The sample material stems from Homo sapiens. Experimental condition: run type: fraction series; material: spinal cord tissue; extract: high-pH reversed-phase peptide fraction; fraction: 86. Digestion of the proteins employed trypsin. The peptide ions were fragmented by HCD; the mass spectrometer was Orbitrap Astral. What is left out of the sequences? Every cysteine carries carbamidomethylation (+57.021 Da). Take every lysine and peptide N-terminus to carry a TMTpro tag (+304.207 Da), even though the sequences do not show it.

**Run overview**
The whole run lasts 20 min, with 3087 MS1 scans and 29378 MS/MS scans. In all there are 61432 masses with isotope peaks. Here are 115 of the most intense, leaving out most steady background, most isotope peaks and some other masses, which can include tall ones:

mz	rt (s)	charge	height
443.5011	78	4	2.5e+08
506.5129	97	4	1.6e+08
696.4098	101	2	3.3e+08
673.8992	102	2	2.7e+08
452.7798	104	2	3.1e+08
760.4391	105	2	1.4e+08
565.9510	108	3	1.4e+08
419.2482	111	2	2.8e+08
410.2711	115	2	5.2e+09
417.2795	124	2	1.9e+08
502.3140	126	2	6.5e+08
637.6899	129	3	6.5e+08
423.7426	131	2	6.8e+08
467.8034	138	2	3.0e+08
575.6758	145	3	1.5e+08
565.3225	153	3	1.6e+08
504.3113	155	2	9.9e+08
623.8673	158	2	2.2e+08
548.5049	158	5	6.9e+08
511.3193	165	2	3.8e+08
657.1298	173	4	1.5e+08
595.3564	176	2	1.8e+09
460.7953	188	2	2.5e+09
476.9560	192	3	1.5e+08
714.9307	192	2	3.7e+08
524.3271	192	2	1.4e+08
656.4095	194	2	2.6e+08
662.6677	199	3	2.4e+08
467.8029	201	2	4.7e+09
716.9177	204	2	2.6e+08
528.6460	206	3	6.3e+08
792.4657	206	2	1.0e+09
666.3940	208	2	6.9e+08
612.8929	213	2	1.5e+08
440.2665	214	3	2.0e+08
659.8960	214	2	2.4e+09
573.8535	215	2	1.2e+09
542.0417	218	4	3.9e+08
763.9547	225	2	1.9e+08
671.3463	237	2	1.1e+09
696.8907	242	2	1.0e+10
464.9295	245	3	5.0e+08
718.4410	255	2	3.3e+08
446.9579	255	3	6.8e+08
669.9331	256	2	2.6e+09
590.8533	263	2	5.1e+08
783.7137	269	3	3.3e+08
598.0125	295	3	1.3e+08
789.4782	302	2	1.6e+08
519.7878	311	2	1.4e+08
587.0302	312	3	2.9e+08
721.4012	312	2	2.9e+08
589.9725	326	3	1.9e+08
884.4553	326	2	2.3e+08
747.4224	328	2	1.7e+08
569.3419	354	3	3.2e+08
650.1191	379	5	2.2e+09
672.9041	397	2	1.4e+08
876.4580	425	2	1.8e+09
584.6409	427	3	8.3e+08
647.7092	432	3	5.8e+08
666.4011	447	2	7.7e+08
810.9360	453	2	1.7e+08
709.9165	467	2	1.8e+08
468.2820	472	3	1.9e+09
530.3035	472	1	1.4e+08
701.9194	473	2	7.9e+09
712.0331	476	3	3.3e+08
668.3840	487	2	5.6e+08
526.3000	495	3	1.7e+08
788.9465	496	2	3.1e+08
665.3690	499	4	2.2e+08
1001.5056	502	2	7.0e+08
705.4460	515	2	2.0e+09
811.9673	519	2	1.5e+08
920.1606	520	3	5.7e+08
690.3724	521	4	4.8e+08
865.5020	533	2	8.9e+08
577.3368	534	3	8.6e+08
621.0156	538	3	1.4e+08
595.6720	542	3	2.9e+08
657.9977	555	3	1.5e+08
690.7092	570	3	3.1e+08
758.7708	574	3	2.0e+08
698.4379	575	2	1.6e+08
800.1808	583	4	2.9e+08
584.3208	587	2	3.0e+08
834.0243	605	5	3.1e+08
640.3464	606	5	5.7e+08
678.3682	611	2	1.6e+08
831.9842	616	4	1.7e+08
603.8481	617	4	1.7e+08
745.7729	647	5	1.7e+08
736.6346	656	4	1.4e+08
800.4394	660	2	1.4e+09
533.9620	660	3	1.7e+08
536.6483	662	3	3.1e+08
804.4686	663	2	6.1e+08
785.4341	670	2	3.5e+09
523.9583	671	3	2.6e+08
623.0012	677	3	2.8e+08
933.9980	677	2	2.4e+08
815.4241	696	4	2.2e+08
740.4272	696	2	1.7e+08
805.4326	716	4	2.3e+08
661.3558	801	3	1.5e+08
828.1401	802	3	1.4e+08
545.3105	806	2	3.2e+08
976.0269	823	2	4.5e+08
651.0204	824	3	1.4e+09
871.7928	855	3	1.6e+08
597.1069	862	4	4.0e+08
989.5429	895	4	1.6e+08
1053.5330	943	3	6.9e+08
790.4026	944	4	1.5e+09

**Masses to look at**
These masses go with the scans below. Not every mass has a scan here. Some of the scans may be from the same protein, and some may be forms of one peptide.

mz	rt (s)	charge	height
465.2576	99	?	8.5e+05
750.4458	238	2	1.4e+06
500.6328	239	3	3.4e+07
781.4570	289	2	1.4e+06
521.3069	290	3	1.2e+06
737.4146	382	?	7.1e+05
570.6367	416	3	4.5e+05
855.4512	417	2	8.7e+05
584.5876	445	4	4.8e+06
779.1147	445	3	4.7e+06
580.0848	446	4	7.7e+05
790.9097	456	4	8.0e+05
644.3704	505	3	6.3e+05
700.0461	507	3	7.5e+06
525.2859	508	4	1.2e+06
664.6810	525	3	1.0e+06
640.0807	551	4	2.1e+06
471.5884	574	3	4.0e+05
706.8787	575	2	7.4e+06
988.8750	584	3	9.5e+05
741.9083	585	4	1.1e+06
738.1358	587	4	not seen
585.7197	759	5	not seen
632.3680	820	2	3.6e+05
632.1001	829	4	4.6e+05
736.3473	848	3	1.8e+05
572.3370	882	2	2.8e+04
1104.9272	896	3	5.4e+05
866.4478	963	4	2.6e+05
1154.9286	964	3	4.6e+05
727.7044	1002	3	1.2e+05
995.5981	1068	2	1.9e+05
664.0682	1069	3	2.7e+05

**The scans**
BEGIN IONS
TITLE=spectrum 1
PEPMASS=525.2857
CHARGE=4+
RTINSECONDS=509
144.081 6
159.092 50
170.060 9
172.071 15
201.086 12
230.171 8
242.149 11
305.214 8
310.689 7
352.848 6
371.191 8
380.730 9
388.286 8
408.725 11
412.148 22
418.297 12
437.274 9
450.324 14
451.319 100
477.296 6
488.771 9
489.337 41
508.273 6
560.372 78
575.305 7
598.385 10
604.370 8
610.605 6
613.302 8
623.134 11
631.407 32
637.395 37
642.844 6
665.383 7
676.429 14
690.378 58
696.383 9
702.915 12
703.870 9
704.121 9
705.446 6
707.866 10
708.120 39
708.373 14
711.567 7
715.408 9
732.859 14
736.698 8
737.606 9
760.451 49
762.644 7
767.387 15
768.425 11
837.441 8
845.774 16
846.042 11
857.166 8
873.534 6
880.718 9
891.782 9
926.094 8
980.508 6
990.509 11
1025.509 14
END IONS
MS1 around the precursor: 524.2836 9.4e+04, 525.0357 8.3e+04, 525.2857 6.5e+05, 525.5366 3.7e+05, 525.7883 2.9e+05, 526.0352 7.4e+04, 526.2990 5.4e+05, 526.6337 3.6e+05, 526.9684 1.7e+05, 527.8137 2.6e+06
First choice: LAAAELQENGCWK
Conf.: 0.99
Source protein: Glucose 1,6-bisphosphate synthase (PGM2L1, Q6PCE3)
Assignments:
451.319,y1
637.395,y2
613.302,y7++
418.297,b1
489.337,b2
560.372,b3
631.407,b4
760.451,b5
873.534,b6
310.689,y2-NH3++
172.071,internal NG
201.086,internal AE
242.149,internal LQ
371.191,internal ELQ
159.092,W immonium
305.214,intact tag

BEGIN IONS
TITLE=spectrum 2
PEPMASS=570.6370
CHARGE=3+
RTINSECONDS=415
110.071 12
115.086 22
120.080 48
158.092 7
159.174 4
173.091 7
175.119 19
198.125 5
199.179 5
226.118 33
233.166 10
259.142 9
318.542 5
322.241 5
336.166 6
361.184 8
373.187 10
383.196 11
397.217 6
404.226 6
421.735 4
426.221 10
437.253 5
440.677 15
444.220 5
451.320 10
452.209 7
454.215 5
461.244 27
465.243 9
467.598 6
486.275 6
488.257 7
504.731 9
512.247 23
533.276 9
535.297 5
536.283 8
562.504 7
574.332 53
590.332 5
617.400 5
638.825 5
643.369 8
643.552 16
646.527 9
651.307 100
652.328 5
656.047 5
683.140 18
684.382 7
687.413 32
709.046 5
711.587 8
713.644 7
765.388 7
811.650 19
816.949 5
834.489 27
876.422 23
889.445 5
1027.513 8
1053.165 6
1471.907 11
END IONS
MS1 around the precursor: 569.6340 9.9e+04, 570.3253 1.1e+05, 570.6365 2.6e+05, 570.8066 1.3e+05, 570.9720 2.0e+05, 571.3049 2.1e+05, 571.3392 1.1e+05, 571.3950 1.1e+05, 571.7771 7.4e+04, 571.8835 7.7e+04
First choice: CADPQFIIGGATR
Conf.: 0.99
Source protein: Calpain-2 catalytic subunit (CAPN2, P17655)
Assignments:
175.119,y1
404.226,y4
461.244,y5
574.332,y6
687.413,y7
834.489,y8
465.243,b1
536.283,b2
651.307,b3
876.422,b5
158.092,y1-NH3
259.142,y2-NH3
444.220,y5-NH3
437.253,a1
173.091,internal AT
198.125,internal PQ-CO
226.118,internal PQ
373.187,internal PQF
486.275,internal PQFI
120.080,F immonium

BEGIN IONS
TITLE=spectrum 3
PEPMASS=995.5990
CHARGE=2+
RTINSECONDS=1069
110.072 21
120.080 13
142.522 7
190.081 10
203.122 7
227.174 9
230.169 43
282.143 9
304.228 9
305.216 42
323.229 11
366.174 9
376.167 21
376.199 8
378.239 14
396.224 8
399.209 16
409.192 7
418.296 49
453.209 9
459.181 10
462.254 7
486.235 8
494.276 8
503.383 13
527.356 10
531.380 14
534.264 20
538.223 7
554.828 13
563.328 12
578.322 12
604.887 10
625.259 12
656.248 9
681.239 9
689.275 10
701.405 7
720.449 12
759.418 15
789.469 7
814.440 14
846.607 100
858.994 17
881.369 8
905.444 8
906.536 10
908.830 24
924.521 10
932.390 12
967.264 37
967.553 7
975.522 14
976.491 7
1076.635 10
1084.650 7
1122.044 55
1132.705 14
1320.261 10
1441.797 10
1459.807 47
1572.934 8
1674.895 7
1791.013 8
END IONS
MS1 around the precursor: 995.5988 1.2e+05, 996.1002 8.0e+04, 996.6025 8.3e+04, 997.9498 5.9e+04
First choice: LLPMFIIVVPGMISR
Conf.: 0.90
Source protein: Sodium/myo-inositol cotransporter (SLC5A3, P53794)
Assignments:
759.418,y7
1084.650,y10
1459.807,y13
418.296,b1
531.380,b2
906.536,b5
1132.705,b7
1441.797,y13-H2O
503.383,a2
120.080,F immonium

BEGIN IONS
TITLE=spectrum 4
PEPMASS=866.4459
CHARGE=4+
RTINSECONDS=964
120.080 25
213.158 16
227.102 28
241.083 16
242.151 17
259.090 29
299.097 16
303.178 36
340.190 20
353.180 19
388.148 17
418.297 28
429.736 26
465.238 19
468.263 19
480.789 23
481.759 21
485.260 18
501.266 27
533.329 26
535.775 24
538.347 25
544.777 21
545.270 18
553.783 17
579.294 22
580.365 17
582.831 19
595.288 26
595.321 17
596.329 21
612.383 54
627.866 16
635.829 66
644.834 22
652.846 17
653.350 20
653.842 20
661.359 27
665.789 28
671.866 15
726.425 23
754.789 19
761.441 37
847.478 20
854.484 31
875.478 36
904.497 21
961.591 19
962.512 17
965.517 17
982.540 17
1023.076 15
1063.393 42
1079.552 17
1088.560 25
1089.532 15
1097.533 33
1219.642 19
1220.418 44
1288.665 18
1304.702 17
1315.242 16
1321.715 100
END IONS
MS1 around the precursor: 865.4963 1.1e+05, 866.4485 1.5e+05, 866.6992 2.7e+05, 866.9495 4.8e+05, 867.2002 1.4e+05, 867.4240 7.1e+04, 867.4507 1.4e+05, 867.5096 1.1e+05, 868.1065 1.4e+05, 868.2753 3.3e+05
First choice: LDLDNSGSLSVEEFMSLPELQQNPLVQR
Conf.: 0.90
Source protein: Calcineurin subunit B type 1 (PPP3R1, P63098)
Assignments:
303.178,y2
612.383,y5
726.425,y6
854.484,y7
982.540,y8
1321.715,y11
661.359,y11++
418.297,b1
533.329,b2
761.441,b4
875.478,b5
962.512,b6
1219.642,b9
965.517,y8-NH3
1304.702,y11-NH3
652.846,y11-NH3++
1088.560,b8-H2O
1089.532,b8-NH3
1288.665,b10-H2O
847.478,a5
120.080,F immonium
653.350,y11-NH3++ iso1

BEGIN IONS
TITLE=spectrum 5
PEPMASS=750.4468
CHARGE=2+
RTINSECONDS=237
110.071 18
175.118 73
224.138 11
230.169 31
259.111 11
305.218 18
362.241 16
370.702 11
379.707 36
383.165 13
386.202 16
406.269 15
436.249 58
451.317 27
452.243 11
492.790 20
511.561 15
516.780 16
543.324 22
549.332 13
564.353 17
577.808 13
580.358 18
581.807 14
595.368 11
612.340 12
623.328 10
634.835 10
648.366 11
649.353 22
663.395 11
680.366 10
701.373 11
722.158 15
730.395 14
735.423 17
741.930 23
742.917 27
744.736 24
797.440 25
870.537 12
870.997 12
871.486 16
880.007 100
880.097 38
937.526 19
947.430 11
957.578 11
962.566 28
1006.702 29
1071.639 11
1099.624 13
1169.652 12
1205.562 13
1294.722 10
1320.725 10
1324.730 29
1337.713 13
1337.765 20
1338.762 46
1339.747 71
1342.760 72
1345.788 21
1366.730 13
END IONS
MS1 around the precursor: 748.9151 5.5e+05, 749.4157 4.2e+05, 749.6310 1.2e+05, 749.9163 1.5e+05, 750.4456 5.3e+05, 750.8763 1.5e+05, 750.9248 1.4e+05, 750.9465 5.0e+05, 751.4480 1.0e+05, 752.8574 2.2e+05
First choice: THSQLLIIDR
Conf.: 0.99
Source protein: Syntaxin-binding protein 3 (STXBP3, O00186)
Assignments:
175.118,y1
870.537,y7
957.578,y8
406.269,b1
543.324,b2
871.486,b5
436.249,b5++
492.790,b6++
549.332,b7++
663.395,b9++
386.202,y3-NH3
612.340,b3-H2O
741.930,parent-NH3++
110.071,H immonium

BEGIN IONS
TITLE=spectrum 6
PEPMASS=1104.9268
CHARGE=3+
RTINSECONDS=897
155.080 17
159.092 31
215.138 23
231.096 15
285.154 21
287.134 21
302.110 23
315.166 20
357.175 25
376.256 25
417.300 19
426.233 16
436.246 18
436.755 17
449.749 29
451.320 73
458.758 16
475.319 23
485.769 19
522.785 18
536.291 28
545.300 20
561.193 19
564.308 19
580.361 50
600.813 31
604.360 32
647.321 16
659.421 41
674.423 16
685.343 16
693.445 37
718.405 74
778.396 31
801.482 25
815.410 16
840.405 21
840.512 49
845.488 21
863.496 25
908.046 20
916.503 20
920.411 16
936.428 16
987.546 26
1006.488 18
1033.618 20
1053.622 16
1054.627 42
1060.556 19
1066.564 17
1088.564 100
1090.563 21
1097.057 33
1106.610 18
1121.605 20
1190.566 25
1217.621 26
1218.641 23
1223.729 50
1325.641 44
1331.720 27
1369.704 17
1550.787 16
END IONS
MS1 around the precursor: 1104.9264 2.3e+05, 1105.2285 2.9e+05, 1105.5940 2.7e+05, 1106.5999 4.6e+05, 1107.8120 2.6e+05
First choice: AVENPTATEIQDVCSAVGLNVFLEK
Conf.: 0.99
Source protein: Signal recognition particle 19 kDa protein (SRP19, P09132)
Assignments:
451.320,y1
580.361,y2
693.445,y3
840.512,y4
1053.622,y6
1223.729,y8
475.319,b2
604.360,b3
718.405,b4
916.503,b6
987.546,b7
1217.621,b9
285.154,internal GLN
315.166,internal SAVG
357.175,internal IQD

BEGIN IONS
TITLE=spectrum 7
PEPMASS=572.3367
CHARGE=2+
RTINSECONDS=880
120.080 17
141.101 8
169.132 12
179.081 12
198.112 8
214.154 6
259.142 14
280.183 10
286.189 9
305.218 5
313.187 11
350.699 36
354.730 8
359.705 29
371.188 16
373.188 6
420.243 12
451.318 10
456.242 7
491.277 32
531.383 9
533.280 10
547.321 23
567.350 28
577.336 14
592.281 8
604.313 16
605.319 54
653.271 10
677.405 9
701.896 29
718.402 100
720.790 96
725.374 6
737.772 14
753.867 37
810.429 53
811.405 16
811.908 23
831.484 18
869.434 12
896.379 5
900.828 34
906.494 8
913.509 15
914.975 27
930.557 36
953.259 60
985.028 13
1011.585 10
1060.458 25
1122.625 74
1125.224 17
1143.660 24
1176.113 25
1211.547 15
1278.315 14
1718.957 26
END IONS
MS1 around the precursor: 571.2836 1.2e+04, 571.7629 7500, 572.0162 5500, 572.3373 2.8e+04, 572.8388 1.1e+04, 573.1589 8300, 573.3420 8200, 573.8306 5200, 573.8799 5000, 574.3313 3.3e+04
First choice: no reliable match

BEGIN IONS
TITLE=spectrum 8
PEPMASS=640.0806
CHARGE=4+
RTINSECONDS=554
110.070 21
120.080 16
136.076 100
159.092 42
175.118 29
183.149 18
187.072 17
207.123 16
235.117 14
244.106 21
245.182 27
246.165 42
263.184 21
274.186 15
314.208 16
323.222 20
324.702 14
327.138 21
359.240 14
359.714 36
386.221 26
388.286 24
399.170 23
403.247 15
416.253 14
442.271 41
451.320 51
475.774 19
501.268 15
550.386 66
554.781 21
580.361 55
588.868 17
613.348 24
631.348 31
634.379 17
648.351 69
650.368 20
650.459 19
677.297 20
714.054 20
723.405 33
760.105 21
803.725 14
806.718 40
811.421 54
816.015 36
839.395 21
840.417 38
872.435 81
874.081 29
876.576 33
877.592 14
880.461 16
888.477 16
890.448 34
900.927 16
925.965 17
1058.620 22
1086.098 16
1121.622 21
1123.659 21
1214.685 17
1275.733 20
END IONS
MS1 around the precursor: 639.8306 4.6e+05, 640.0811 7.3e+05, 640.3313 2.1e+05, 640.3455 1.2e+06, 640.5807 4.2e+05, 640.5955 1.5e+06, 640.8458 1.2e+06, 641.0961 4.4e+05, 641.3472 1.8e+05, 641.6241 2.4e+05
First choice: HYLLSQGWWDEEQEK as its M+1 isotope
Conf.: 0.60
Source protein: 2-oxoisovalerate dehydrogenase subunit alpha, mitochondrial (BCKDHA, P12694), if the peptide is right
Assignments:
451.320,y1
580.361,y2
442.271,b1
359.714,b3++
416.253,b4++
314.208,internal LLS
110.070,H immonium
136.076,Y immonium
159.092,W immonium

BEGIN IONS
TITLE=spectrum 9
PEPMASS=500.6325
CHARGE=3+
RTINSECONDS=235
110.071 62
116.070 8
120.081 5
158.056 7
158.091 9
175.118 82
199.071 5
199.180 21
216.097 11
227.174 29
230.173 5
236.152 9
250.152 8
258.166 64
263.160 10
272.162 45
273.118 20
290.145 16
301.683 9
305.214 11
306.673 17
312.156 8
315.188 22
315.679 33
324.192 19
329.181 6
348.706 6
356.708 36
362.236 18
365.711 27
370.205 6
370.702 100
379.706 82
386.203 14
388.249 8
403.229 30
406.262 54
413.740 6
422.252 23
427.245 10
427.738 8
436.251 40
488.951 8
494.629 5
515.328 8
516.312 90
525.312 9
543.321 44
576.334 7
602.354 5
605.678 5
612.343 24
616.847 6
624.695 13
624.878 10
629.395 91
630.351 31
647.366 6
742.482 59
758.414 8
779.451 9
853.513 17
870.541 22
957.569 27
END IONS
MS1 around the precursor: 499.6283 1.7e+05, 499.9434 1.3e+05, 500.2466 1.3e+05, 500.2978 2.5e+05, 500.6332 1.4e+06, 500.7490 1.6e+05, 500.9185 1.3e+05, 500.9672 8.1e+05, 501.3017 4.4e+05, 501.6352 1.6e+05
The same neutral mass as scan 5, in a different charge state and at about the same time. Recurring here: scan 5's b1, b2, b5++, y1, y7 and y8.
First choice: THSQLLIIDR
Conf.: 0.99
Source protein: Syntaxin-binding protein 3 (STXBP3, O00186)
Assignments:
175.118,y1
290.145,y2
403.229,y3
516.312,y4
629.395,y5
742.482,y6
870.541,y7
957.569,y8
406.262,b1
543.321,b2
272.162,b2++
630.351,b3
315.679,b3++
758.414,b4
379.706,b4++
436.251,b5++
158.091,y1-NH3
273.118,y2-NH3
386.203,y3-NH3
853.513,y7-NH3
525.312,b2-H2O
263.160,b2-H2O++
612.343,b3-H2O
306.673,b3-H2O++
370.702,b4-H2O++
427.245,b5-H2O++
427.738,b5-NH3++
515.328,a2
602.354,a3
494.629,parent-H2O+++
199.180,internal LL-CO
216.097,internal SQ
227.174,internal LL
329.181,internal SQL
110.071,H immonium
305.214,intact tag

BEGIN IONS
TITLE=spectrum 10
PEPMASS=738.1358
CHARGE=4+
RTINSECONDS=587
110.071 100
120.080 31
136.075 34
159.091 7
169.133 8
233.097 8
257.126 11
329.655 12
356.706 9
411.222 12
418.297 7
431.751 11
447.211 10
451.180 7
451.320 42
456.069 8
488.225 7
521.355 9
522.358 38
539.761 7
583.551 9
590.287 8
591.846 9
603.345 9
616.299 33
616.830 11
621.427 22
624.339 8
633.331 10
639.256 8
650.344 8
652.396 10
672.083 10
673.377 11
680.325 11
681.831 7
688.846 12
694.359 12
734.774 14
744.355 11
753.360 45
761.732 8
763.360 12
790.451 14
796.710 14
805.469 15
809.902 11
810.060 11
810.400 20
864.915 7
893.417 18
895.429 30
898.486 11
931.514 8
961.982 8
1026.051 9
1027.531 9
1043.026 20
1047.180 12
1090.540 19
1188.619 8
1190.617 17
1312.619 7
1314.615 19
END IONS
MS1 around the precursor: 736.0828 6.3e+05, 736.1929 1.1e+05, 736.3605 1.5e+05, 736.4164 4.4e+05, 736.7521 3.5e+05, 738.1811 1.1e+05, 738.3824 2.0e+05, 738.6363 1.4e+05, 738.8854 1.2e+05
First choice: unknown

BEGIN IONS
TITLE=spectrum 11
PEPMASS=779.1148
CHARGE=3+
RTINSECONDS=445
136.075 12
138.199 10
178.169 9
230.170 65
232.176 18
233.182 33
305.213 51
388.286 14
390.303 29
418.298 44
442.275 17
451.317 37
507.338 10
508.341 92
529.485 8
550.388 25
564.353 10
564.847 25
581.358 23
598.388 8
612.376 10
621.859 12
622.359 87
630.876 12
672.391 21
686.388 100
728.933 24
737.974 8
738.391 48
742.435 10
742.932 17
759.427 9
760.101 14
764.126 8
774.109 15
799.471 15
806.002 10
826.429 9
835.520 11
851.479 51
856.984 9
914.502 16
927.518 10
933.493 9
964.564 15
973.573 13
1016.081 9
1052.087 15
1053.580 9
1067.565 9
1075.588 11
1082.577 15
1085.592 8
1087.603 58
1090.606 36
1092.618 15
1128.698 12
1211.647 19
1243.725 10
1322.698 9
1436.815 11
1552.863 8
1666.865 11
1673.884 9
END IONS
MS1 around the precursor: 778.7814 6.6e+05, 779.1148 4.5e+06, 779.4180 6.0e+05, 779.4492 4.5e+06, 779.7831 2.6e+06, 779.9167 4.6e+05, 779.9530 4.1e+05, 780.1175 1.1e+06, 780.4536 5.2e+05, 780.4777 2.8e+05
First choice: LYKDDQLLDDGK
Conf.: 0.99
Source protein: Elongin-B (ELOB, Q15370)
Assignments:
451.317,y1
508.341,y2
738.391,y4
851.479,y5
964.564,y6
1092.618,y7
1322.698,y9
418.298,b1
581.358,b2
507.338,b3++
1128.698,b4
564.847,b4++
1243.725,b5
622.359,b5++
686.388,b6++
742.932,b7++
799.471,b8++
856.984,b9++
914.502,b10++
1075.588,y7-NH3
390.303,a1
826.429,internal YKDD
136.075,Y immonium
305.213,intact tag

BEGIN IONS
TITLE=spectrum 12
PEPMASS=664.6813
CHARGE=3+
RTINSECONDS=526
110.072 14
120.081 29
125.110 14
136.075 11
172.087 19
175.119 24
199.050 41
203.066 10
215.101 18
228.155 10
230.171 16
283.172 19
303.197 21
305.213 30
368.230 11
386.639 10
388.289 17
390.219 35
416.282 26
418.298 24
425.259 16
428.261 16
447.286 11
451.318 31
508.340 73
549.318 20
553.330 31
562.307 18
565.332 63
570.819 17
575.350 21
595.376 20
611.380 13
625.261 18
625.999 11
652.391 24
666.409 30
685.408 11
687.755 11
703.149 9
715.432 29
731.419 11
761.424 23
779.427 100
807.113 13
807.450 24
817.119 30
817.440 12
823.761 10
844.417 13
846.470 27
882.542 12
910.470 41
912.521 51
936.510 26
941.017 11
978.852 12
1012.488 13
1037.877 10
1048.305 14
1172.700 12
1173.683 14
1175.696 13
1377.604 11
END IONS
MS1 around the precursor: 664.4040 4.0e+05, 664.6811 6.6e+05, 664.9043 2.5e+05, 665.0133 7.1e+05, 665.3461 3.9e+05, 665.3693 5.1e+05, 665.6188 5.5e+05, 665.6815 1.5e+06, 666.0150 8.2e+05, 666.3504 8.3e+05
First choice: IM[+15.9949]VDMLDSDGSGK
Conf.: 0.99
Source protein: Calpain-2 catalytic subunit (CAPN2, P17655)
Assignments:
451.318,y1
508.340,y2
595.376,y3
652.391,y4
418.298,b1
565.332,b2
779.427,b4
910.470,b5
715.432,b4-CH4SO
846.470,b5-CH4SO
305.213,intact tag

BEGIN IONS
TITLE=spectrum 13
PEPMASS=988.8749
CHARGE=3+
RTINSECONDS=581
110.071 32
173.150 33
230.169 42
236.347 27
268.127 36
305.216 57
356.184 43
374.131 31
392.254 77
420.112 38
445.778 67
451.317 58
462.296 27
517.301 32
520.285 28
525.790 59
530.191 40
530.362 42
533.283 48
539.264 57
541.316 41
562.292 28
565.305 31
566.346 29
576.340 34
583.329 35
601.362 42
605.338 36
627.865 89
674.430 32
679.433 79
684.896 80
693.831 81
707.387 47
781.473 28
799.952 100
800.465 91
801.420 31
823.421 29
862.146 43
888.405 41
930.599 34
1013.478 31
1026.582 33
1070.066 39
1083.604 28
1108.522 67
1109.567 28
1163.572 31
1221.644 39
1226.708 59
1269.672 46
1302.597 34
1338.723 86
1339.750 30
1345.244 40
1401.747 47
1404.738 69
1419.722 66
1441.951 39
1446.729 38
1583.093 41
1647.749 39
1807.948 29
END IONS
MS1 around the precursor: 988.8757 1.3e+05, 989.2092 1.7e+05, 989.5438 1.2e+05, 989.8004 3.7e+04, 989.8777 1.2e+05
First choice: SSLDDKPQFPGASAEFIDK
Conf.: 0.99
Source protein: 2-oxoisovalerate dehydrogenase subunit alpha, mitochondrial (BCKDHA, P12694)
Assignments:
451.317,y1
566.346,y2
679.433,y3
1026.582,y6
1338.723,y10
707.387,b4
627.865,b6++
1070.066,b15++
305.216,intact tag

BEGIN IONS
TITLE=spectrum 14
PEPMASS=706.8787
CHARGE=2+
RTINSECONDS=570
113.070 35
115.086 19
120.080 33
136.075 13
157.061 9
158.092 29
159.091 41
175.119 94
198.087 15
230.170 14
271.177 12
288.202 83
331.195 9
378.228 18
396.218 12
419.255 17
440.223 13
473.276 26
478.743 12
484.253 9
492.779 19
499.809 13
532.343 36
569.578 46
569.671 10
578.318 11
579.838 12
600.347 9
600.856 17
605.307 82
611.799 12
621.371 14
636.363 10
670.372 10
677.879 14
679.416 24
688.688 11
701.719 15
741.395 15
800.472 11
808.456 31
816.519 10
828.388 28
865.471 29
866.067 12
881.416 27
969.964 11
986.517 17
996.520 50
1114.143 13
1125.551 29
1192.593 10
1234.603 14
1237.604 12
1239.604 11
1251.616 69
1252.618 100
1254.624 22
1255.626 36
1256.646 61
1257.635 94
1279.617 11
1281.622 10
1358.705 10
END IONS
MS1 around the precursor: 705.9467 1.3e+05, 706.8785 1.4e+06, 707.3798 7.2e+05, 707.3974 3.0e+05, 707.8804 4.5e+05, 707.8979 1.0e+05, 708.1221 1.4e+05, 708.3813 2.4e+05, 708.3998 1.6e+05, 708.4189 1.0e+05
First choice: NIFEGMELR
Conf.: 0.99
Source protein: Dihydropyrimidinase-related protein 3 (DPYSL3, Q14195)
Assignments:
175.119,y1
288.202,y2
605.307,y5
881.416,y7
419.255,b1
532.343,b2
679.416,b3
808.456,b4
865.471,b5
996.520,b6
1125.551,b7
158.092,y1-NH3
271.177,y2-NH3
120.080,F immonium

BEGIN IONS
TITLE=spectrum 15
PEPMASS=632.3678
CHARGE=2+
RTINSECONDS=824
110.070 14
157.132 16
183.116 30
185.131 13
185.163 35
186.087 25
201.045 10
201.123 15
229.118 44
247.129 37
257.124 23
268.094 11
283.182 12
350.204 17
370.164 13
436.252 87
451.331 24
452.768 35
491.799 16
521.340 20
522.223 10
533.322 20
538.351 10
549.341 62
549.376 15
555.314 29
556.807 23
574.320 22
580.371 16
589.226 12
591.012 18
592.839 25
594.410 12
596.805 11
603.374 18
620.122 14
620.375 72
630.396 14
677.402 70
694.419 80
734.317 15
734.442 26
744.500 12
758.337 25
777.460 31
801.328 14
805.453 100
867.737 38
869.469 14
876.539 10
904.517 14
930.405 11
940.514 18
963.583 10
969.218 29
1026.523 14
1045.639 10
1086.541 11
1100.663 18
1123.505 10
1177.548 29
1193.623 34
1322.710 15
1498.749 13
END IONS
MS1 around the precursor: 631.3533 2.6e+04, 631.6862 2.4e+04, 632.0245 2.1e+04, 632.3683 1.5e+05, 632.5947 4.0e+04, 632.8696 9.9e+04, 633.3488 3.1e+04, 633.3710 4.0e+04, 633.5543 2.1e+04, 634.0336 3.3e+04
First choice: MIAGQVLDI
Conf.: 0.99
Source protein: Heterogeneous nuclear ribonucleoproteins C1/C2 (HNRNPC, P07910)
Assignments:
247.129,y2
436.252,b1
549.341,b2
620.375,b3
677.402,b4
805.453,b5
904.517,b6
229.118,y2-H2O
521.340,a2
777.460,a5
257.124,internal AGQ

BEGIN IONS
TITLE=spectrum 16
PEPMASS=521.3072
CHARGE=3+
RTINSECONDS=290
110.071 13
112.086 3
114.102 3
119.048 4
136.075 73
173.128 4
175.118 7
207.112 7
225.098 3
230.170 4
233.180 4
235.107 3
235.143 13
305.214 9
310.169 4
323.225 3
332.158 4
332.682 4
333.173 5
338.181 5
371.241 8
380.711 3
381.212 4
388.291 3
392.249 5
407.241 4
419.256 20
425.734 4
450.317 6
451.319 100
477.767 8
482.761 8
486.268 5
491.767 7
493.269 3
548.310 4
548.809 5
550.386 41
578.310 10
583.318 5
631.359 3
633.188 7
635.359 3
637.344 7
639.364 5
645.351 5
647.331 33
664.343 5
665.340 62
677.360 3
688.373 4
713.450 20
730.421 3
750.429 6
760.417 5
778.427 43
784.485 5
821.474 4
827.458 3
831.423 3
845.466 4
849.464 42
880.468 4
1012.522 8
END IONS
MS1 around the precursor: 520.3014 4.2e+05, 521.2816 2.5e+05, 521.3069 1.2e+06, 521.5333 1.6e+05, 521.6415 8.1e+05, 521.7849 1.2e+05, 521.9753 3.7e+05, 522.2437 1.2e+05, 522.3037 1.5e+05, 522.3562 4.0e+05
First choice: SEGSLAYVK
Conf.: 0.99
Source protein: Exocyst complex component 2 (EXOC2, Q96KP1)
Assignments:
451.319,y1
550.386,y2
713.450,y3
784.485,y4
392.249,b1
578.310,b3
665.340,b4
778.427,b5
849.464,b6
1012.522,b7
647.331,b4-H2O
760.417,b5-H2O
637.344,a4
750.429,a5
207.112,internal AY-CO
235.107,internal AY
136.075,Y immonium
305.214,intact tag

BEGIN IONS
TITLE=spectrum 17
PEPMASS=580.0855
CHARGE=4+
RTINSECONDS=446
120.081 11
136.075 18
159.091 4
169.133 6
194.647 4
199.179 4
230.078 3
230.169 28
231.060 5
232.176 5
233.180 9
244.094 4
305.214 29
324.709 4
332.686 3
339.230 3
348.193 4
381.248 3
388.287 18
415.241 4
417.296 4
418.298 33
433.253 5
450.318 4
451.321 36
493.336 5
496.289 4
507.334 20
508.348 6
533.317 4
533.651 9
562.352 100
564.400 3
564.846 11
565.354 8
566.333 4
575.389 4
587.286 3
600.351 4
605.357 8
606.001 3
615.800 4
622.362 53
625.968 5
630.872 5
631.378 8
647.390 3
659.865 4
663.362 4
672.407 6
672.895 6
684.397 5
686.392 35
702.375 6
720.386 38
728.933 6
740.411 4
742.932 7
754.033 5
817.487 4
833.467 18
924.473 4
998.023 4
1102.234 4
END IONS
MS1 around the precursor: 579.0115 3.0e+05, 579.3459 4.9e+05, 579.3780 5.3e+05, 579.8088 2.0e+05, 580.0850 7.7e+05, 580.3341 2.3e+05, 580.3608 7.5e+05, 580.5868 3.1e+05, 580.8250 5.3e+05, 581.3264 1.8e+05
Against scan 11, the neutral mass is about 18.01 Da lighter. Shared peaks include that scan's b1, b3++, b4++, b5++, b6++, b7++, y1 and y2. Moved by the same mass: scan 11's y4 to 720.386, y5 to 833.467.
First choice: LYKDDQLLDD[-18.0106]GK
Conf.: 0.80
Other contenders: LYKDDQLLD[-18.0106]DGK (prob. 0.10)
Source protein: Elongin-B (ELOB, Q15370)
Assignments, taking the likeliest candidate:
451.321,y1
508.348,y2
605.357,y3
720.386,y4
833.467,y5
418.298,b1
507.334,b3++
564.846,b4++
622.362,b5++
686.392,b6++
742.932,b7++
702.375,y4-H2O
231.060,internal DD
244.094,internal DQ
663.362,internal KDD
136.075,Y immonium
305.214,intact tag

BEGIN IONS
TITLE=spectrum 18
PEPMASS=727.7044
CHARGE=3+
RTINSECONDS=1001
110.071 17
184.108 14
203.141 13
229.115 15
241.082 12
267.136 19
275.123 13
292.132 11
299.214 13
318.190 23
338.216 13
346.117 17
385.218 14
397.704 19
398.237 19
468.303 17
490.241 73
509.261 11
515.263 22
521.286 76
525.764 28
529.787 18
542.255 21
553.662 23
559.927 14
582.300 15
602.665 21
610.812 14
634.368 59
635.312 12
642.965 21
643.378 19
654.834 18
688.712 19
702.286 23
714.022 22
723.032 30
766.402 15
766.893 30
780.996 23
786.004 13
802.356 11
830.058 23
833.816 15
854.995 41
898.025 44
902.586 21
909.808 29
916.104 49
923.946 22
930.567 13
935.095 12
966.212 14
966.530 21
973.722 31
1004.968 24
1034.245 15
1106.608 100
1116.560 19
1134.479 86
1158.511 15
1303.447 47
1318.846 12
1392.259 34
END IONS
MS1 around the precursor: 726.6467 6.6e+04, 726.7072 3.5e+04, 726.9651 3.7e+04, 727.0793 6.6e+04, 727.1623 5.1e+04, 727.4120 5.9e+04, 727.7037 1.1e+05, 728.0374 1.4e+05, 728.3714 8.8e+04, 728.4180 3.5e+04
First choice: TDICQGALGDCWLLAAI
Conf.: 0.55
Source protein: Calpain-2 catalytic subunit (CAPN2, P17655) (or a close relative), if the peptide is right
Assignments:
203.141,y2
521.286,b2
634.368,b3

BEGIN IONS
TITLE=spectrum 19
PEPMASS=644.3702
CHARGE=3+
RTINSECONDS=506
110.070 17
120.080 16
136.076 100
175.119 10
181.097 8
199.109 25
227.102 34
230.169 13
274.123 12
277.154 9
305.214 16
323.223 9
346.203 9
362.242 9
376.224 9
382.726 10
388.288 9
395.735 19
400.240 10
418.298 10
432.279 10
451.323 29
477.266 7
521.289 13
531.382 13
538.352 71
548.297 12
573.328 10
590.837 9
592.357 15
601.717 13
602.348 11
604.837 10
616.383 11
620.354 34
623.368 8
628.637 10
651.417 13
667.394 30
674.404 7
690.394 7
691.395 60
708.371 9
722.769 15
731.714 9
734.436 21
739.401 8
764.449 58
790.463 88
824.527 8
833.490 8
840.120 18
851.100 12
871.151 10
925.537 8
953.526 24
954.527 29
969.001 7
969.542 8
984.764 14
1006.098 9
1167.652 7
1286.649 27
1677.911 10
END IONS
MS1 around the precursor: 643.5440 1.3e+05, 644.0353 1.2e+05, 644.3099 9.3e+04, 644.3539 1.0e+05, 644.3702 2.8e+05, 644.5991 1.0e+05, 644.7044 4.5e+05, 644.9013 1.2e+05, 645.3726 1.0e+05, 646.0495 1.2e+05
First choice: DTVAVYLTPESK
Conf.: 0.99
Source protein: Exocyst complex component 2 (EXOC2, Q96KP1)
Assignments:
451.323,y1
538.352,y2
667.394,y3
764.449,y4
382.726,y4++
521.289,b2
620.354,b3
691.395,b4
790.463,b5
953.526,b6
1167.652,b8
602.348,b3-H2O
592.357,a3
925.537,a6
181.097,internal TP-H2O
199.109,internal TP
227.102,internal PE
277.154,internal YL
376.224,internal VYL
136.076,Y immonium
305.214,intact tag
954.527,b6 iso1

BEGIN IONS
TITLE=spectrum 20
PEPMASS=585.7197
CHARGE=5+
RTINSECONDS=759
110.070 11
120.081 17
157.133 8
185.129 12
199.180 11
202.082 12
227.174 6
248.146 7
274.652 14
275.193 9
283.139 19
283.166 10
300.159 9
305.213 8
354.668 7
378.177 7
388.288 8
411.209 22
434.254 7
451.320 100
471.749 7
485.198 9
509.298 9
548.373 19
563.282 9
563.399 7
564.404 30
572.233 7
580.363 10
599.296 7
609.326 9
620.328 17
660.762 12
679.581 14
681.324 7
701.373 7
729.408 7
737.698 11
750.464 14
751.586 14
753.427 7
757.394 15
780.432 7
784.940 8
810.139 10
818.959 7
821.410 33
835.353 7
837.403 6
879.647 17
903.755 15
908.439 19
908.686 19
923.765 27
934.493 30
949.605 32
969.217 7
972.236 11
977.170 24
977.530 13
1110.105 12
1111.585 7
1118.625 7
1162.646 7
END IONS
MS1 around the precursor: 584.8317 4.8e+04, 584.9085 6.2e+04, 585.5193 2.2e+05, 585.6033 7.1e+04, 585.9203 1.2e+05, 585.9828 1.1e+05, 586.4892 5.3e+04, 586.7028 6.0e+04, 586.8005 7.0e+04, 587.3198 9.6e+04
First choice: ENCLILAVSPANSDLANSDALK as its M+1 isotope
Conf.: 0.90
Source protein: Isoform 2 of Dynamin-1 (DNM1, Q05193-2) (or a close relative)
Assignments:
451.320,y1
564.404,y2
750.464,y4
434.254,b1
821.410,b4
934.493,b5
283.139,internal PAN
485.198,internal PANSD
305.213,intact tag

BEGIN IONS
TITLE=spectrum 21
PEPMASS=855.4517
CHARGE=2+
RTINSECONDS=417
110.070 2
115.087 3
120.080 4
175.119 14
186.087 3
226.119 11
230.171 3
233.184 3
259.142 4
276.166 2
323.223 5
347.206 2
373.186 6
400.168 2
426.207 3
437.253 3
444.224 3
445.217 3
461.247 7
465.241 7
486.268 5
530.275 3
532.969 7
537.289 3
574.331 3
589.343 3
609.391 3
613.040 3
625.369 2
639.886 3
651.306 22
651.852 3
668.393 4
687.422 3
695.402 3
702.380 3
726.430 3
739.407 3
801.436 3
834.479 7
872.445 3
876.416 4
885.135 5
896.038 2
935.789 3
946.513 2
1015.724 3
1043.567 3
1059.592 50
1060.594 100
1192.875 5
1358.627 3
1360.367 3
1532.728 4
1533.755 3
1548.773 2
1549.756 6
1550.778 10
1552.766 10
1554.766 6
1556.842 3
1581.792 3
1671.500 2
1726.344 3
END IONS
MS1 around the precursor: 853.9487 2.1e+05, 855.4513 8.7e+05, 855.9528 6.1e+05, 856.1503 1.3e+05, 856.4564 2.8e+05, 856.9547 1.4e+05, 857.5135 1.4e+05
Same neutral mass as scan 2, at another charge and at about the same time. The peaks in common include that scan's b1, b3, b5, y1, y5, y6, y7 and y8.
First choice: CADPQFIIGGATR
Conf.: 0.99
Source protein: Calpain-2 catalytic subunit (CAPN2, P17655)
Assignments:
175.119,y1
276.166,y2
347.206,y3
461.247,y5
574.331,y6
687.422,y7
834.479,y8
1059.592,y10
465.241,b1
651.306,b3
876.416,b5
259.142,y2-NH3
444.224,y5-NH3
437.253,a1
186.087,internal GGA
373.186,internal PQF
486.268,internal PQFI
120.080,F immonium

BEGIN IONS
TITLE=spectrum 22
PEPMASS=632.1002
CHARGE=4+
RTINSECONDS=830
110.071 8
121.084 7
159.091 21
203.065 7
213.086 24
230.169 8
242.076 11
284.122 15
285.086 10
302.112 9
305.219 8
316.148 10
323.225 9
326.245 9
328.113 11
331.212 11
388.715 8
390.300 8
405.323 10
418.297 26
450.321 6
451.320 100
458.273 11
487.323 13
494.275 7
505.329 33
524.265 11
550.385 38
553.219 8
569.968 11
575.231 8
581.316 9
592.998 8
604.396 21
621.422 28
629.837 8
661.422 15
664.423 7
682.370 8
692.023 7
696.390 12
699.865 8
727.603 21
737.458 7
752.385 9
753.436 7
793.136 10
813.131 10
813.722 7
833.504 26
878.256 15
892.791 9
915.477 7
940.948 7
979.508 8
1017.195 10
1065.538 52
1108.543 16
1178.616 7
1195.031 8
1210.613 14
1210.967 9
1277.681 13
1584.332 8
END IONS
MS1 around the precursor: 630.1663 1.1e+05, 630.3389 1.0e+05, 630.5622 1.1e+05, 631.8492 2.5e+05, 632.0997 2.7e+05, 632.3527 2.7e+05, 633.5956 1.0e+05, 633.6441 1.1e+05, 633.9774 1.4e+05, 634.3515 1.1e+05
First choice: ISVGSDSDLVIWDPDAVK as its M+1 isotope
Conf.: 0.99
Source protein: Dihydropyrimidinase-related protein 3 (DPYSL3, Q14195)
Assignments:
451.320,y1
550.385,y2
621.422,y3
833.504,y5
418.297,b1
505.329,b2
604.396,b3
661.422,b4
1065.538,b8
1178.616,b9
1277.681,b10
487.323,b2-H2O
390.300,a1
203.065,internal SD
213.086,internal DP
284.122,internal PDA
302.112,internal WD
316.148,internal SDL
326.245,internal LVI
328.113,internal DPD
159.091,W immonium

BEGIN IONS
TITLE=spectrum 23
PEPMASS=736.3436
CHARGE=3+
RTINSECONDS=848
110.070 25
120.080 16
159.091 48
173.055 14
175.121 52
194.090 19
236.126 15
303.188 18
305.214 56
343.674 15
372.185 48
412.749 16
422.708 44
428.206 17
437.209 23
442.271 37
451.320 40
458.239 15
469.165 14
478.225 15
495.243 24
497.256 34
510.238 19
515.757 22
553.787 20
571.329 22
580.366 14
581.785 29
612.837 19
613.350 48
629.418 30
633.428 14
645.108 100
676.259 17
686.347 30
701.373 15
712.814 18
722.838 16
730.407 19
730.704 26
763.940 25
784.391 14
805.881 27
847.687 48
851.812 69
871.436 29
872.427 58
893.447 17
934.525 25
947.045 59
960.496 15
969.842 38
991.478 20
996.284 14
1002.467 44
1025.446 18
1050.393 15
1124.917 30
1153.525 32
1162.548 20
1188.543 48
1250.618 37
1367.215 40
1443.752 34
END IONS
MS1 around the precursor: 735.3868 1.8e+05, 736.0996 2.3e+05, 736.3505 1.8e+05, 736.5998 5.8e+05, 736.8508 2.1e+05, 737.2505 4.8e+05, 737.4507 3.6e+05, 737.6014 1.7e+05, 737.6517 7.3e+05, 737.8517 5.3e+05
First choice: HEDGEFWMSFSDFLR
Conf.: 0.99
Source protein: Calpain-2 catalytic subunit (CAPN2, P17655)
Assignments:
175.121,y1
784.391,y6
871.436,y7
1002.467,y8
1188.543,y9
442.271,b1
686.347,b3
343.674,b3++
372.185,b4++
510.238,b6++
110.070,H immonium
120.080,F immonium
159.091,W immonium
305.214,intact tag

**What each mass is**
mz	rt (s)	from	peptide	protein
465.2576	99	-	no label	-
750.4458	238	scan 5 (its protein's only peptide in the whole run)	THSQLLIIDR	STXBP3 (rests on one peptide)
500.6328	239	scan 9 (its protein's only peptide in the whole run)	THSQLLIIDR	STXBP3 (rests on one peptide)
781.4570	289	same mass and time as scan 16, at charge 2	SEGSLAYVK	EXOC2
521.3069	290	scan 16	SEGSLAYVK	EXOC2
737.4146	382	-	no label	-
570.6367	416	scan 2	CADPQFIIGGATR	CAPN2
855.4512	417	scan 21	CADPQFIIGGATR	CAPN2
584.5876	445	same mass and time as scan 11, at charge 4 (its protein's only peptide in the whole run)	LYKDDQLLDDGK	ELOB (rests on one peptide)
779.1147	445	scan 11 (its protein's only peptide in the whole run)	LYKDDQLLDDGK	ELOB (rests on one peptide)
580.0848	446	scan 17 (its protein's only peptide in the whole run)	LYKDDQLLDD[-18.0106]GK (site uncertain)	ELOB (rests on one peptide)
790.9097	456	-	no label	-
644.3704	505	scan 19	DTVAVYLTPESK	EXOC2
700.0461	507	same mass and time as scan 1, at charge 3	LAAAELQENGCWK	PGM2L1
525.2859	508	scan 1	LAAAELQENGCWK	PGM2L1
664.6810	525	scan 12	IM[+15.9949]VDMLDSDGSGK	CAPN2
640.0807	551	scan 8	HYLLSQGWWDEEQEK as its M+1 isotope (uncertain)	BCKDHA, if the peptide is right
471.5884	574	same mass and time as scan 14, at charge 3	NIFEGMELR	DPYSL3
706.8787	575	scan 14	NIFEGMELR	DPYSL3
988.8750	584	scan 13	SSLDDKPQFPGASAEFIDK	BCKDHA
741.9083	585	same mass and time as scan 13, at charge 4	SSLDDKPQFPGASAEFIDK	BCKDHA
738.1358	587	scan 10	no label	-
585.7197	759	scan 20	ENCLILAVSPANSDLANSDALK as its M+1 isotope	DNM1 (or a close relative)
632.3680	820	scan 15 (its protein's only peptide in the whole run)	MIAGQVLDI	HNRNPC (rests on one peptide)
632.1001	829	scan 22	ISVGSDSDLVIWDPDAVK as its M+1 isotope	DPYSL3
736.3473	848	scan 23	HEDGEFWMSFSDFLR	CAPN2
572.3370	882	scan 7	no label	-
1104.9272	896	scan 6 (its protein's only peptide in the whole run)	AVENPTATEIQDVCSAVGLNVFLEK	SRP19 (rests on one peptide)
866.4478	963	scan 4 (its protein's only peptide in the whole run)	LDLDNSGSLSVEEFMSLPELQQNPLVQR	PPP3R1 (rests on one peptide)
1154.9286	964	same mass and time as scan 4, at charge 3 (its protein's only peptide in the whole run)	LDLDNSGSLSVEEFMSLPELQQNPLVQR	PPP3R1 (rests on one peptide)
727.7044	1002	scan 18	TDICQGALGDCWLLAAI (uncertain)	CAPN2 (or a close relative), if the peptide is right
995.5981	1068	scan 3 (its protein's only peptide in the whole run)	LLPMFIIVVPGMISR	SLC5A3 (rests on one peptide)
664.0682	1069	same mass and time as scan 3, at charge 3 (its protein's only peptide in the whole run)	LLPMFIIVVPGMISR	SLC5A3 (rests on one peptide)

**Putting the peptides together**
- Scans 2, 12, 21 and 23: 3 peptides of Calpain-2 catalytic subunit (CAPN2, P17655). These scans cover residues 82-94, 319-333 and 579-591 of its 700 residues. Scan 18 may belong here too.
- Scans 14 and 22: 2 peptides of Dihydropyrimidinase-related protein 3 (DPYSL3, Q14195). These scans cover residues 401-418 and 432-440 of its 570 residues.
- Scans 16 and 19: 2 peptides of Exocyst complex component 2 (EXOC2, Q96KP1). These scans cover residues 198-206 and 863-874 of its 924 residues.